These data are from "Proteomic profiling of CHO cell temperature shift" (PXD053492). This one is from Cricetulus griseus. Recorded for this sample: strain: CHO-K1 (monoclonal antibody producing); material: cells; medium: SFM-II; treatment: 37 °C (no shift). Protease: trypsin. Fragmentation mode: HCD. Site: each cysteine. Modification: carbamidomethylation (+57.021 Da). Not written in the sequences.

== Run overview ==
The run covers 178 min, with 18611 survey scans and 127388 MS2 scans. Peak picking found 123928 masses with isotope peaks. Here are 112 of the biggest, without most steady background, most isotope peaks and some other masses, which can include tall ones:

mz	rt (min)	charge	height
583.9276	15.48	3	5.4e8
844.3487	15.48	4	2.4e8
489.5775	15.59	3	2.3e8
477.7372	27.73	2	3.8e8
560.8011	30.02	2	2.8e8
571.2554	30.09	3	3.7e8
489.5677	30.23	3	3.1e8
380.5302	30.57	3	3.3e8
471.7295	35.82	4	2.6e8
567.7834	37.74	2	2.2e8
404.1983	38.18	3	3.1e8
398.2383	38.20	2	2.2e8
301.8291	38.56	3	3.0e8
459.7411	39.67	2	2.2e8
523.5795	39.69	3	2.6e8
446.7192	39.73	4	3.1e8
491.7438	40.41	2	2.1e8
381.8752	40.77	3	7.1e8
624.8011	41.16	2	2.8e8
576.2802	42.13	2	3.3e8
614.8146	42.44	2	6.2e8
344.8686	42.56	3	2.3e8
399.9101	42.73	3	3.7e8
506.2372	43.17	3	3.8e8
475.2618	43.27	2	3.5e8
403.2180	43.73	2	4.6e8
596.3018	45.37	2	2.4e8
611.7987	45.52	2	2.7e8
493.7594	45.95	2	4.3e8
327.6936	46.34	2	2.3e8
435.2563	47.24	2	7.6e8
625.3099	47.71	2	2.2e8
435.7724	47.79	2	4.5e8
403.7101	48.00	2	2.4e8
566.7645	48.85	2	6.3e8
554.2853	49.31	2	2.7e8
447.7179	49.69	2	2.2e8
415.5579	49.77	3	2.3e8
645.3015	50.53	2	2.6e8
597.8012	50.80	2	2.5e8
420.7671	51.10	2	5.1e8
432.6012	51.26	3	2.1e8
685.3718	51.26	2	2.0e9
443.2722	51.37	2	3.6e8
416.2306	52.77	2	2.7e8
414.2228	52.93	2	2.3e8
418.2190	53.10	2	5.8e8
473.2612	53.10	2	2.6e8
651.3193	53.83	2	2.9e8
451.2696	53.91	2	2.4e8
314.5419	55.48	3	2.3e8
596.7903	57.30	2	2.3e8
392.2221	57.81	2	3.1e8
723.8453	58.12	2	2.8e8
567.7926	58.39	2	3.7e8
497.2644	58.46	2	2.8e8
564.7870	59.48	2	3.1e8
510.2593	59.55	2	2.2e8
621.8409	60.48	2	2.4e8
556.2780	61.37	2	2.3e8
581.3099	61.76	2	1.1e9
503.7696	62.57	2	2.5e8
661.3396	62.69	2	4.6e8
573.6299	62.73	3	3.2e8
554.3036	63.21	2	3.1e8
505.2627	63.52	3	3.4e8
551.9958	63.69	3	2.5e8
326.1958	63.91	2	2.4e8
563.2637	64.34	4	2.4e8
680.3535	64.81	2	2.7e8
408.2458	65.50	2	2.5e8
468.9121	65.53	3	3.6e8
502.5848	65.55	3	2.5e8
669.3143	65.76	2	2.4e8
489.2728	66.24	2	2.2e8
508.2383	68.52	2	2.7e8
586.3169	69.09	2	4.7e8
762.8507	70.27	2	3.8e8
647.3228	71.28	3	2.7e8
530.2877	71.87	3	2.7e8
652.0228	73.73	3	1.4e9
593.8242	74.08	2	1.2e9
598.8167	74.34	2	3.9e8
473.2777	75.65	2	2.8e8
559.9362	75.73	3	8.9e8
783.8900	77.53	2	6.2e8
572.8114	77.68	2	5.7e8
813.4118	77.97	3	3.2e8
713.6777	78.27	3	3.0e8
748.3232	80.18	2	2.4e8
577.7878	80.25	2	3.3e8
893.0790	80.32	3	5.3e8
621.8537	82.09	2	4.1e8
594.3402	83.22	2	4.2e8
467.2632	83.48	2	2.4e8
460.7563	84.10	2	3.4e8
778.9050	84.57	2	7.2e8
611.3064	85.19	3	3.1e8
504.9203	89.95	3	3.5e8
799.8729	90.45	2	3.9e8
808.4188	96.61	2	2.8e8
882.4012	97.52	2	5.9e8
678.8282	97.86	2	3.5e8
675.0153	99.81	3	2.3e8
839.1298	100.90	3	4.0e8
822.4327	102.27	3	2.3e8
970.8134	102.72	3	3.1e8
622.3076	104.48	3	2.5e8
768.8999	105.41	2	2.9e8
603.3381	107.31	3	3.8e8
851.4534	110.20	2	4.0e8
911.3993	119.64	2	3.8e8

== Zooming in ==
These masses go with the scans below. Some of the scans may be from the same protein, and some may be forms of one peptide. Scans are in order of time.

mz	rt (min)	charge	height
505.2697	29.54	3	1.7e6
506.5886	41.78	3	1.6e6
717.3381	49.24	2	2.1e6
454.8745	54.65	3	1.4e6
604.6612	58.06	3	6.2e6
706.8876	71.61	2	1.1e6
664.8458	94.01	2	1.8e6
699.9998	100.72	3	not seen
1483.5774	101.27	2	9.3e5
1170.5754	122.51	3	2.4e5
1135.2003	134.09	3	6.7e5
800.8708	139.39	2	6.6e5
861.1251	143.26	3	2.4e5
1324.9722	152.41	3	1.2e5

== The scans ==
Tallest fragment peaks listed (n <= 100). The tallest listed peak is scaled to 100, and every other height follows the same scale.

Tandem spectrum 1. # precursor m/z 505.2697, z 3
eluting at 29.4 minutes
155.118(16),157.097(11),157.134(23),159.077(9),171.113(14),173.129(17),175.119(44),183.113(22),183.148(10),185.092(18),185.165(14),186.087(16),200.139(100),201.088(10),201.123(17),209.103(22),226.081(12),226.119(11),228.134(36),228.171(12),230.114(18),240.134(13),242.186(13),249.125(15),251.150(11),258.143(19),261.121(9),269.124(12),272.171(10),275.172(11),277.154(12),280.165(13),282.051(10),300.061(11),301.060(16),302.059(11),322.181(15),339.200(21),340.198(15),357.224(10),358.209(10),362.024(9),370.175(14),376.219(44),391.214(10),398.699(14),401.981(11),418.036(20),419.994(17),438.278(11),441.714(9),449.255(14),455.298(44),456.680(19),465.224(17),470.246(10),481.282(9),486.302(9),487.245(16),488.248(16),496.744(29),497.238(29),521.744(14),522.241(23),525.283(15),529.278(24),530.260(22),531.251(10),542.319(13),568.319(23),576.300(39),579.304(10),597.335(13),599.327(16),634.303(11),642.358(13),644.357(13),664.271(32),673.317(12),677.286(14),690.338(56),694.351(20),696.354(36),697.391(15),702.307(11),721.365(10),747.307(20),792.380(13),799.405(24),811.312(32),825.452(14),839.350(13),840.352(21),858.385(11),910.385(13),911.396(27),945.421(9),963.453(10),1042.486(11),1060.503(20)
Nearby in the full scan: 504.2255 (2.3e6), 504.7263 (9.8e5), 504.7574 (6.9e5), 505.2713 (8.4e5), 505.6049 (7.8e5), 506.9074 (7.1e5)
Matched peaks: 275.17 y2; 376.22 y3; 576.30 y5; 690.34 y6; 530.26 y10^2; 228.13 b2; 455.30 b4; 258.14 y2-17; 358.21 y3-18; 487.25 y4-18; 673.32 y6-17; 945.42 y9-17; 1042.49 y10-17; 521.74 y10-17^2; 339.20 b3-17; 200.14 a2; 370.18 PSGQ internal
Sequence: NLKVPSGQNAETQK
Confidence in the match: 90%

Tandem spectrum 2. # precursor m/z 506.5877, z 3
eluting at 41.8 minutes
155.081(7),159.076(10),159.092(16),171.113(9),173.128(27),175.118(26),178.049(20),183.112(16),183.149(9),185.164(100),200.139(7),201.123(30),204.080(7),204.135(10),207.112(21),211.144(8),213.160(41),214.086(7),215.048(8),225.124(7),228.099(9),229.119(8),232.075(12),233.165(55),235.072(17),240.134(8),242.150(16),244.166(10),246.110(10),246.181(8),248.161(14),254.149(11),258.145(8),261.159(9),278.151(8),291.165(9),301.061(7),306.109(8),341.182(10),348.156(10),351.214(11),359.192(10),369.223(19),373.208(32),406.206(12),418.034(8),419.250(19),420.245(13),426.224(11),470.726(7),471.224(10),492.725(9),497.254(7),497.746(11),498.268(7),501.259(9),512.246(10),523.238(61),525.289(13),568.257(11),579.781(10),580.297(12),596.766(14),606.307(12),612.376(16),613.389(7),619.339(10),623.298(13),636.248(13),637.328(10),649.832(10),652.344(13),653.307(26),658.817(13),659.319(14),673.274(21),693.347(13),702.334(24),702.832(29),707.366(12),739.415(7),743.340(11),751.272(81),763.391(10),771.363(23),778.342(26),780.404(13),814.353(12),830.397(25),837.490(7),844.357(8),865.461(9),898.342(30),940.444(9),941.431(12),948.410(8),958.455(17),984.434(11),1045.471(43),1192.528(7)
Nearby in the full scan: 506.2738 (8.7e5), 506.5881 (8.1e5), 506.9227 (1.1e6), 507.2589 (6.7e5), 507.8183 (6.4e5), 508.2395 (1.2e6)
Matched peaks: 373.21 y3; 1045.47 y9; 523.24 y9^2; 579.78 y10^2; 623.30 y11^2; 658.82 y12^2; 702.33 y13^2; 201.12 b2; 359.19 b4; 258.15 y2-18; 183.11 b2-18; 254.15 b3-18; 341.18 b4-18; 173.13 a2; 244.17 a3; 228.10 SAS-18 internal; 246.11 SAS internal; 673.27 PGSCRD internal; 659.32 y12^2+i; 702.83 y13^2+i
Sequence: LSASLPGSCRDPEK selected as M+1
Confidence in the match: 99%

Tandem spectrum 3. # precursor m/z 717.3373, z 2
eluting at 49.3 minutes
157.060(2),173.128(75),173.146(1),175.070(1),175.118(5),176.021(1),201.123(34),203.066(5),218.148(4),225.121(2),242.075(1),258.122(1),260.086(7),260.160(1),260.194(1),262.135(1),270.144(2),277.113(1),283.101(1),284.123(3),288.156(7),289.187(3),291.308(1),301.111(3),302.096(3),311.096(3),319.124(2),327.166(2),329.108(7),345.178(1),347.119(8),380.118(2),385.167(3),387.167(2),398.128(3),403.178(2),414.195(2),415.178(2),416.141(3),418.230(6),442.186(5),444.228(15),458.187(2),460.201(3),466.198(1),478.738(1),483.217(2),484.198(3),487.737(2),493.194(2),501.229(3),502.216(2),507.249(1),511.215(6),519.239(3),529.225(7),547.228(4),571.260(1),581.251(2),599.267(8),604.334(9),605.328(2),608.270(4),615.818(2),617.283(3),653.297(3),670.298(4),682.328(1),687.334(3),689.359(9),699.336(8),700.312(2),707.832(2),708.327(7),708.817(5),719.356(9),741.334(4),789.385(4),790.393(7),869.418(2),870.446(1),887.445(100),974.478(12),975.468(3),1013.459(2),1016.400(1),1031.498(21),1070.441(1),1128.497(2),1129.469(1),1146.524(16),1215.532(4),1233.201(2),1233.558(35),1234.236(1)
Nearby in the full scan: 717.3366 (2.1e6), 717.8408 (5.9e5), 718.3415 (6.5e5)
Matched peaks: 218.15 y2; 289.19 y3; 418.23 y4; 604.33 y6; 719.36 y7; 790.39 y8; 887.45 y9; 444.23 y9^2; 974.48 y10; 487.74 y10^2; 1031.50 y11; 1146.52 y12; 1233.56 y13; 617.28 y13^2; 201.12 b2; 288.16 b3; 403.18 b4; 460.20 b5; 547.23 b6; 478.74 y10-18^2; 507.25 y11-18^2; 608.27 y13-18^2; 270.14 b3-18; 385.17 b4-18; 529.23 b6-18; 173.13 a2; 260.16 a3; 519.24 a6; 708.33 p-18^2; 175.07 SD-28 internal; 203.07 SD internal; 242.08 SDG-18 internal; 260.09 SDG internal; 284.12 PAD internal; 347.12 SDGS internal; 599.27 PADSVE internal
Sequence: SLSDGSPADSVEAAK
Confidence in the match: 99%

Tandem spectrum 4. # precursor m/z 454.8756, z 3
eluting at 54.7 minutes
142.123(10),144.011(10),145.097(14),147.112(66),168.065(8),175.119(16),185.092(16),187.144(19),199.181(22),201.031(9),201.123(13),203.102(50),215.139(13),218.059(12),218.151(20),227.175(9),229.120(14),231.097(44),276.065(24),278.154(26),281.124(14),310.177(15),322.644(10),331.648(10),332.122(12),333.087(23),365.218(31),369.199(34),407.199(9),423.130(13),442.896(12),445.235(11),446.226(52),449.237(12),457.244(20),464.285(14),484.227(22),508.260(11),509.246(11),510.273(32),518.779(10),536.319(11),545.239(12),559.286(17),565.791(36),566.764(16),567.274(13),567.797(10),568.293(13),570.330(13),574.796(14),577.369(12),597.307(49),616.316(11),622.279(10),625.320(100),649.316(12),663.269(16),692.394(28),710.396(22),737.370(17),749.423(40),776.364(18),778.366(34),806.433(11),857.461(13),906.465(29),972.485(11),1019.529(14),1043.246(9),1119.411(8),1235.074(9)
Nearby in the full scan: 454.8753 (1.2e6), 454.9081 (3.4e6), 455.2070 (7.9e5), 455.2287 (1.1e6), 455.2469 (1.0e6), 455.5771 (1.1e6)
Matched peaks: 175.12 y1; 369.20 y3; 484.23 y4; 597.31 y5; 710.40 y6; 857.46 y7; 509.25 y8^2; 566.76 y9^2; 231.10 b2; 692.39 y6-18; 622.28 y10-18^2; 203.10 a2; 423.13 DCF internal
Sequence: TEDCFILDHGR
Confidence in the match: 99%
Looks chimeric with: CGDLVFAK (2+), giving 147.11 y1; 218.06 b2; 218.15 y2; 333.09 b3; 365.22 y3; 464.29 y4; 545.24 b5; 577.37 y5

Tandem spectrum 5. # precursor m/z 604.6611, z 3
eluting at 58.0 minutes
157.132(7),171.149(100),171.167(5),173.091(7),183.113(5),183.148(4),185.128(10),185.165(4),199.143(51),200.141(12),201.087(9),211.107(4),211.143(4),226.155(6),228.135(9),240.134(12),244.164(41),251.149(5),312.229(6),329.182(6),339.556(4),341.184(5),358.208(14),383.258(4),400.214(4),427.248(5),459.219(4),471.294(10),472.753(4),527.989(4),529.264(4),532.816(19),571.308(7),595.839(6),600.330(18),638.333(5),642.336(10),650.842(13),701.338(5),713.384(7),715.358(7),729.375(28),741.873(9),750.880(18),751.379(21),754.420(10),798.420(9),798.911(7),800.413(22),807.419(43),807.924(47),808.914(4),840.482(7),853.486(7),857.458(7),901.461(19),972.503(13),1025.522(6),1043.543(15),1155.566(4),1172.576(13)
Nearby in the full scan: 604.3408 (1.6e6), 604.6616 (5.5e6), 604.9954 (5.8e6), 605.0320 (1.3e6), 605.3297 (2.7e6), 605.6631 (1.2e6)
Matched peaks: 244.16 y2; 358.21 y3; 471.29 y4; 600.33 y5; 729.38 y6; 800.41 y7; 901.46 y8; 972.50 y9; 1043.54 y10; 1172.58 y11; 650.84 y12^2; 715.36 y13^2; 750.88 y14^2; 807.42 y15^2; 199.14 b2; 312.23 b3; 383.26 b4; 840.48 b8; 226.16 y2-18; 341.18 y3-17; 1025.52 y10-18; 1155.57 y11-17; 642.34 y12-17^2; 741.87 y14-18^2; 798.42 y15-18^2; 798.91 y15-17^2; 171.15 a2; 157.13 IA-28 internal; 173.09 AT internal; 185.13 IA internal; 201.09 AE internal; 228.14 LN internal; 329.18 AEK internal; 751.38 y14^2+i; 807.92 y15^2+i
Sequence: VVIAEKEAATAEELNPK
Confidence in the match: 99%

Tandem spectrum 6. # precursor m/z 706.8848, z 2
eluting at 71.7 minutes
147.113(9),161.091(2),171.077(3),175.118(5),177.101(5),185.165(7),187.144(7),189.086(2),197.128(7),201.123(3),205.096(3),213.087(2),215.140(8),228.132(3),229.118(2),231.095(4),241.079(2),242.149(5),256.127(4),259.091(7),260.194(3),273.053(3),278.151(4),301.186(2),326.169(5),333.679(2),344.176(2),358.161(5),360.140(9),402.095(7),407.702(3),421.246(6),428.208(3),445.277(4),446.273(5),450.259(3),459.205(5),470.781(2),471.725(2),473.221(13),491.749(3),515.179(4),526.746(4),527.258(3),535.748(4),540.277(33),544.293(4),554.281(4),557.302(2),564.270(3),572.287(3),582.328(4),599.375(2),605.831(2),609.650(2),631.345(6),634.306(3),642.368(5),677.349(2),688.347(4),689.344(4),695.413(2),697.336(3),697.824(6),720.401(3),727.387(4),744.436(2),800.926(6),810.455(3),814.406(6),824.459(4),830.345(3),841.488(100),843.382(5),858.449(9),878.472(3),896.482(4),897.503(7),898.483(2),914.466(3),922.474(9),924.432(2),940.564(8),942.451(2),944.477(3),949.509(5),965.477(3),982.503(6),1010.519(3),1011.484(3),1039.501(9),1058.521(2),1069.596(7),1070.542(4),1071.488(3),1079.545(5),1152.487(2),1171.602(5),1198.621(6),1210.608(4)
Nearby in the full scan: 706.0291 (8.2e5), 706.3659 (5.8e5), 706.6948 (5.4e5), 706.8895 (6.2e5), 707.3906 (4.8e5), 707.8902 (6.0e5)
Matched peaks: 175.12 y1; 446.27 y4; 631.35 y6; 744.44 y7; 841.49 y8; 421.25 y8^2; 940.56 y9; 470.78 y9^2; 1069.60 y10; 1198.62 y11; 215.14 b2; 344.18 b3; 473.22 b4; 572.29 b5; 557.30 y5-17; 824.46 y8-17; 197.13 b2-18; 326.17 b3-18; 554.28 b5-18; 949.51 b9-18; 187.14 a2; 544.29 a5; 358.16 EEV internal; 360.14 TEE internal; 459.21 TEEV internal
Sequence: LTEEVPLGQSIAR
Confidence in the match: 90%

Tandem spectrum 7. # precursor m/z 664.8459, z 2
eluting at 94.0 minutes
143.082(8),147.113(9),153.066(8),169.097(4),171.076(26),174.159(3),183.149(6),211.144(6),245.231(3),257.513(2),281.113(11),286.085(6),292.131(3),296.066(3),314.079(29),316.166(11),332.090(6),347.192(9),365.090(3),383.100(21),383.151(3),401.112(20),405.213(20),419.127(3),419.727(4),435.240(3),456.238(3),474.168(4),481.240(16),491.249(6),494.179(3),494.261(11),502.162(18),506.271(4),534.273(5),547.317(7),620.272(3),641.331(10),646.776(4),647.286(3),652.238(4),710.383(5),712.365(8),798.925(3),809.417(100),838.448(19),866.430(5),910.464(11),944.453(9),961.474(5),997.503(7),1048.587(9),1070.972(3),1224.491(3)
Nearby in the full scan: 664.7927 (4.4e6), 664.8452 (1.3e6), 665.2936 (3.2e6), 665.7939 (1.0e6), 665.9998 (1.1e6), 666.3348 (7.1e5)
Matched peaks: 281.11 y2; 491.25 y4; 547.32 b5; 710.38 b6; 838.45 b7; 419.73 b7^2; 1048.59 b9
Sequence: KYAALYQPLFD
Confidence in the match: 55%

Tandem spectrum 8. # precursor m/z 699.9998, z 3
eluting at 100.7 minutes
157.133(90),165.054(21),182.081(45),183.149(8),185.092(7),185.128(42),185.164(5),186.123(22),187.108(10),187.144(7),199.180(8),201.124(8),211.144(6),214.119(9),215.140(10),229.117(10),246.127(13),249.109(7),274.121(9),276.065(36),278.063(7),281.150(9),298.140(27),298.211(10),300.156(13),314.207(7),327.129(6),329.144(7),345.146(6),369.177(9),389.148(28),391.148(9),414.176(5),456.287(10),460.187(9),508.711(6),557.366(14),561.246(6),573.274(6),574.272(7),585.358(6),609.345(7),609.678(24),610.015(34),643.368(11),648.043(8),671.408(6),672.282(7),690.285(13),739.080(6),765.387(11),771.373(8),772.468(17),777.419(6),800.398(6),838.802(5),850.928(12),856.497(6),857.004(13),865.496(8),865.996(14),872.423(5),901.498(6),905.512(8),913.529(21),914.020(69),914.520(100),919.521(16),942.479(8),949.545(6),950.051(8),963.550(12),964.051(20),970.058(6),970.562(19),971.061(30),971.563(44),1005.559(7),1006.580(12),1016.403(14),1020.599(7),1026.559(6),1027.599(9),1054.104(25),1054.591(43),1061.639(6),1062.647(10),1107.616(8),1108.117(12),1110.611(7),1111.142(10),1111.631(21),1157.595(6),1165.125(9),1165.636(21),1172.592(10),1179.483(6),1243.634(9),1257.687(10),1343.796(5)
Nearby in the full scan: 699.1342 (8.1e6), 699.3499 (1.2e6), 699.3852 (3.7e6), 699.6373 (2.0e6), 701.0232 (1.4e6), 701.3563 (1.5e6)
Matched peaks: 557.37 y5; 671.41 y6; 772.47 y7; 919.52 y8; 414.18 b3; 561.25 b4; 690.29 b5; 1016.40 b8; 508.71 b8^2; 1179.48 b9; 901.50 y8-18; 672.28 b5-18
Sequence: EFHFEPNDYFTNPVLTK
Confidence in the match: 90%

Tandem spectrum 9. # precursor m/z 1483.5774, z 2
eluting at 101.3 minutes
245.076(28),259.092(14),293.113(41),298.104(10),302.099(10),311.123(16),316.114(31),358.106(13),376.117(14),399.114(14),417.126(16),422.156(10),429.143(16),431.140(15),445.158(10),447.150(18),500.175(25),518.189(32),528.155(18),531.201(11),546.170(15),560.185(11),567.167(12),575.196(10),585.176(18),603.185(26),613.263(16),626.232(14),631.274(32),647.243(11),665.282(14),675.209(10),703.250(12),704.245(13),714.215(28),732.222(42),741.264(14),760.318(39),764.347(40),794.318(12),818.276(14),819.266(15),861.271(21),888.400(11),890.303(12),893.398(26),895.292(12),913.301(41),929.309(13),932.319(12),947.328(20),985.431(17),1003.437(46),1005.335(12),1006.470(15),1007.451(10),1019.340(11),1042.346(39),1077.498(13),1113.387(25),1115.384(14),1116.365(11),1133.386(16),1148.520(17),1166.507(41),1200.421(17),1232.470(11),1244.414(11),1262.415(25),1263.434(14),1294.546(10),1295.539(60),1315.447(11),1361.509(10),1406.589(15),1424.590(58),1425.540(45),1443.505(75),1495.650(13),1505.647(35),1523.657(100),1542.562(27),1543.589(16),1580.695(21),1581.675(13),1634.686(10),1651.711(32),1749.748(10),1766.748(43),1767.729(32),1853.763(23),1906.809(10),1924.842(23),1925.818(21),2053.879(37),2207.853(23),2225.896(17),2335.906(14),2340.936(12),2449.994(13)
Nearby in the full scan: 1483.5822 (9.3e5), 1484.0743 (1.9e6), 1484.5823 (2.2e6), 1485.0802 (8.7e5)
Matched peaks: 311.12 y2; 626.23 y5; 741.26 y6; 913.30 y8; 1042.35 y9; 1113.39 y10; 1200.42 y11; 1315.45 y12; 1443.51 y14; 1542.56 y15; 2335.91 y21; 245.08 b2; 376.12 b3; 447.15 b4; 518.19 b5; 631.27 b6; 760.32 b7; 888.40 b8; 1003.44 b9; 1166.51 b10; 1295.54 b11; 1424.59 b12; 1523.66 b13; 1580.70 b14; 1651.71 b15; 1766.75 b16; 1853.76 b17; 1924.84 b18; 2053.88 b19; 2225.90 b21; 2340.94 b22; 293.11 y2-18; 422.16 y3-18; 895.29 y8-18; 358.11 b3-18; 429.14 b4-18; 500.18 b5-18; 613.26 b6-18; 985.43 b9-18; 1406.59 b12-18; 1505.65 b13-18; 1634.69 b15-17; 1749.75 b16-17; 1906.81 b18-18; 2207.85 b21-18; 259.09 EE internal; 298.10 EGE-18 internal; 302.10 EGD internal; 316.11 EGE internal; 417.13 EGDD internal; 431.14 DEGE internal; 445.16 EGEE internal
Sequence: EDMAALEKDYEEVGADSAEGDDEGEEY
Confidence in the match: 99%

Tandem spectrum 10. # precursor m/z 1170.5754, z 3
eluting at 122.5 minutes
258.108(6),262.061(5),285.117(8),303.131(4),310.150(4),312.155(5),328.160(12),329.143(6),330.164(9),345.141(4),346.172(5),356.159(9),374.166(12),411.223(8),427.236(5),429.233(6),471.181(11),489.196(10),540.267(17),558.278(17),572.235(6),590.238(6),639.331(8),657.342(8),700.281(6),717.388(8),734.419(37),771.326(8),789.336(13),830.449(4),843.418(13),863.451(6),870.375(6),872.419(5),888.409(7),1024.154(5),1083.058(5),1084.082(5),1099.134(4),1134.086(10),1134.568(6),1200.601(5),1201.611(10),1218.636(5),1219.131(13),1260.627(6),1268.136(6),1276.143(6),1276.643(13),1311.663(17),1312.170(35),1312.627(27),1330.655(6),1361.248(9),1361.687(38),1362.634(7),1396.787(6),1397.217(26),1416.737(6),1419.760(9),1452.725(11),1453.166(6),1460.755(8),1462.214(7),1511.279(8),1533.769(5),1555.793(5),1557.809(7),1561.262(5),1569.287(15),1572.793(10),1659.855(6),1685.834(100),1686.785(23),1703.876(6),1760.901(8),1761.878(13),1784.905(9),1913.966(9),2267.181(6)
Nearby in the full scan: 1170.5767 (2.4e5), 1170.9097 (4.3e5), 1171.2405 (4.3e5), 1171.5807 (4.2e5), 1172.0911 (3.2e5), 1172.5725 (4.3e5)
Matched peaks: 328.16 y3; 427.24 y4; 734.42 y7; 863.45 y8; 1419.76 y13; 1703.88 y15; 1760.90 y16; 1083.06 y19^2; 1218.64 y22^2; 1276.14 y23^2; 1311.66 y24^2; 1460.76 y27^2; 1511.28 y28^2; 303.13 b4; 374.17 b5; 489.20 b6; 590.24 b7; 789.34 b9; 888.41 b10; 310.15 y3-18; 1201.61 y11-18; 1685.83 y15-18; 285.12 b4-18; 356.16 b5-18; 471.18 b6-18; 572.24 b7-18; 700.28 b8-18; 771.33 b9-18; 346.17 a5; 258.11 AAD internal; 345.14 DTQ internal; 1219.13 y22^2+i; 1276.64 y23^2+i; 1312.17 y24^2+i
Sequence: SGSAADTQAVADAVTYQLGFHSIELNEPPLVHTA
Confidence in the match: 90%

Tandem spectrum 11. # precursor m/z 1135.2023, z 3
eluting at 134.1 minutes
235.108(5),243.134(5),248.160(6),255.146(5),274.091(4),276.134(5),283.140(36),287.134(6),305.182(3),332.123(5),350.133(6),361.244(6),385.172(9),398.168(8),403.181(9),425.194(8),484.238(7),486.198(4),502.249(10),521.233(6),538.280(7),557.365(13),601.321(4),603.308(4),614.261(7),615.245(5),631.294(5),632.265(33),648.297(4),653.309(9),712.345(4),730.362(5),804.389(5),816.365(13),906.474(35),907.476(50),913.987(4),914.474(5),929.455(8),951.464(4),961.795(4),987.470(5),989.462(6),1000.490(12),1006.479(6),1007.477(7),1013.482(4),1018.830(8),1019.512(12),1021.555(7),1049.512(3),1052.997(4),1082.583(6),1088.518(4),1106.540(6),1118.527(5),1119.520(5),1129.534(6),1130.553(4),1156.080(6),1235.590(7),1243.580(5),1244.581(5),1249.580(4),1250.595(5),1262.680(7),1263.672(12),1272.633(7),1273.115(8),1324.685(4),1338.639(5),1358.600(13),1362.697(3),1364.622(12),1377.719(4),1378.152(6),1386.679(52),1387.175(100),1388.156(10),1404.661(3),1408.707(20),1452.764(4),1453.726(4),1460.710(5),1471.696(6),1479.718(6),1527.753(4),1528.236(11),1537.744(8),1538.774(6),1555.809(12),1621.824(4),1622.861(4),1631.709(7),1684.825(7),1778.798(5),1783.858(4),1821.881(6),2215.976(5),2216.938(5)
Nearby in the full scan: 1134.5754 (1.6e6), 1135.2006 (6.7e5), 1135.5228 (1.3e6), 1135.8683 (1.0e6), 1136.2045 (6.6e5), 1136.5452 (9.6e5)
Matched peaks: 248.16 y2; 361.24 y3; 557.37 y5; 1082.58 y9; 1408.71 y12; 1537.74 y13; 1684.83 y14; 1821.88 y15; 1049.51 y17^2; 1272.63 y21^2; 1386.68 y23^2; 1527.75 y26^2; 1018.83 y26^3; 235.11 b2; 350.13 b3; 632.27 b6; 1378.15 y23-17^2; 332.12 b3-18; 486.20 b5-18; 614.26 b6-18; 615.25 b6-17; 989.46 b17-18^2; 1358.60 b23-17^2; 1129.53 p-17^3; 283.14 PGQ internal; 398.17 DPGQ internal; 1387.18 y23^2+i
Sequence: FSDPGQPMSFVLEFHFEPNDYFTNPVLTK
Confidence in the match: 90%

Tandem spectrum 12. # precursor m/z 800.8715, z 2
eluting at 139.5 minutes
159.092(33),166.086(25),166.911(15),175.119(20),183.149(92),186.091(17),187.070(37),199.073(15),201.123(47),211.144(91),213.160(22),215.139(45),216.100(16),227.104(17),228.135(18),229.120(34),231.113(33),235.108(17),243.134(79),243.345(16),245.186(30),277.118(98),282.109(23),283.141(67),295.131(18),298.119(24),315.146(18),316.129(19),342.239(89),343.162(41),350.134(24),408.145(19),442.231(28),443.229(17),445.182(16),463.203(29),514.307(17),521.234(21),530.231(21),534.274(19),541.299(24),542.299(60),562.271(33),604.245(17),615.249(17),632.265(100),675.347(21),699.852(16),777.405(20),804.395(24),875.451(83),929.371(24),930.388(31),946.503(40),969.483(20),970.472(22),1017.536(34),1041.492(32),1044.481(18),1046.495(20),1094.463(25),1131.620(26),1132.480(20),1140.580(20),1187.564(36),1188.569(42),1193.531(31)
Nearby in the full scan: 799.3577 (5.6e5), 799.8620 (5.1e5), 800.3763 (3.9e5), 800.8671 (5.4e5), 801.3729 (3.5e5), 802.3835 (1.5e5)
Compared with scan 11, this peptide measures about 1802.86 Da lighter. The peaks in common include that scan's b2, b3 and b6.
Matched peaks: 166.09 y1; 295.13 y2; 969.48 y8; 235.11 b2; 350.13 b3; 632.27 b6; 1094.46 b10; 1193.53 b11; 277.12 y2-18; 615.25 b6-17; 929.37 b9-18
Sequence: FSDPGQPMSFVLEF
Confidence in the match: 99%

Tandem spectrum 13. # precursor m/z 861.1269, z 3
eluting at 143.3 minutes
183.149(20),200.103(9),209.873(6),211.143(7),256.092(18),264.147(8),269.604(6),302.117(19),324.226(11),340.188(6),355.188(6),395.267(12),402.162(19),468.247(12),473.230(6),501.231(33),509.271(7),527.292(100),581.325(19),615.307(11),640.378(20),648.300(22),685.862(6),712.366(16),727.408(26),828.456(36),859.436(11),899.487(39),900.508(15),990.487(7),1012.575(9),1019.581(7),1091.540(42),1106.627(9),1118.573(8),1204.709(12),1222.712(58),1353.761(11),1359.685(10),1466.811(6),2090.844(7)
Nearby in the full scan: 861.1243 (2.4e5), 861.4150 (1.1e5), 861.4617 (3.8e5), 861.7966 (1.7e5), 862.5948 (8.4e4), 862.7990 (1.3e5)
Matched peaks: 527.29 y5; 264.15 y5^2; 640.38 y6; 727.41 y7; 828.46 y8; 899.49 y9; 1012.58 y10; 1222.71 y12; 1353.76 y13; 402.16 b4; 501.23 b5; 648.30 b6; 1204.71 y12-18; 256.09 b3-18; 183.15 PL-28 internal; 200.10 AQ internal; 211.14 PL internal; 324.23 PLL internal; 340.19 PLE internal; 395.27 PLLA internal; 468.25 PLEQ internal; 581.33 PLEQL internal; 712.37 PLEQLM internal
Sequence: DSAQVFPLEQLMPLLATSLPPASR
Confidence in the match: 90%

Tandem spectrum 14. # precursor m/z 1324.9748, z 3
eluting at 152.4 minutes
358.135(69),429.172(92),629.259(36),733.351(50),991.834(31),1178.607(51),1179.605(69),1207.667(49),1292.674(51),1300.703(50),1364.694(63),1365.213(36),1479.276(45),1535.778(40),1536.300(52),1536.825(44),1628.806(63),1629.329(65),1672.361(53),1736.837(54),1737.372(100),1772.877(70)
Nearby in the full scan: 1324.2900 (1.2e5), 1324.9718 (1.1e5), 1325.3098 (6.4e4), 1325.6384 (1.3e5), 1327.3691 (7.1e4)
Matched peaks: 733.35 y6; 1292.67 y11; 1364.69 y24^2; 1535.78 y27^2; 1628.81 y28^2; 1672.36 y29^2; 1736.84 y30^2; 358.14 b3; 429.17 b4; 629.26 b6
Sequence: DQNAAESWDNLEADLIELSHLVTDFSLLVNSQQEK selected as M+1
Confidence in the match: 90%

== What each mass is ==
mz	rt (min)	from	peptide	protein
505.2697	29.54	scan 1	NLKVPSGQNAETQK	N-alpha-acetyltransferase 50 (G3H065)
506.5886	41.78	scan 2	LSASLPGSCRDPEK selected as M+1	Rnf31
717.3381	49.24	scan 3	SLSDGSPADSVEAAK	Nap1l4
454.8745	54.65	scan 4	TEDCFILDHGR	Gelsolin (A0A061HXN7)
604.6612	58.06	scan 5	VVIAEKEAATAEELNPK	Nap1l4
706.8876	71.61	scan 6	LTEEVPLGQSIAR	Rnf31
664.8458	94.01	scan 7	KYAALYQPLFD (uncertain)	Nap1l4, if the peptide is right
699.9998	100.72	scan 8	EFHFEPNDYFTNPVLTK	Nap1l4
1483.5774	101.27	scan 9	EDMAALEKDYEEVGADSAEGDDEGEEY	TUBA1C
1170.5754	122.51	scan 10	SGSAADTQAVADAVTYQLGFHSIELNEPPLVHTA	Psmb6
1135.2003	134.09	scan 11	FSDPGQPMSFVLEFHFEPNDYFTNPVLTK	Nap1l4
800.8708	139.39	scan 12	FSDPGQPMSFVLEF	Nap1l4
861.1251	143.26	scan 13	DSAQVFPLEQLMPLLATSLPPASR	Rnf31
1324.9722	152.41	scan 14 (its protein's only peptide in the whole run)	DQNAAESWDNLEADLIELSHLVTDFSLLVNSQQEK selected as M+1	Stx17 (rests on one peptide)

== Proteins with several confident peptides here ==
- Scans 2, 6 and 13: 3 peptides of E3 ubiquitin-protein ligase RNF31 (Rnf31, G3HDE2). These scans cover residues 23-46, 458-471 and 1050-1062 of its 1065 residues.
- Scans 3, 5, 8, 11 and 12: 5 peptides of Nucleosome assembly protein 1-like 4 (Nap1l4, A0A8C2MEZ2). These scans cover residues 5-19, 141-157 and 195-223 of its 386 residues. Scan 7 may belong here too.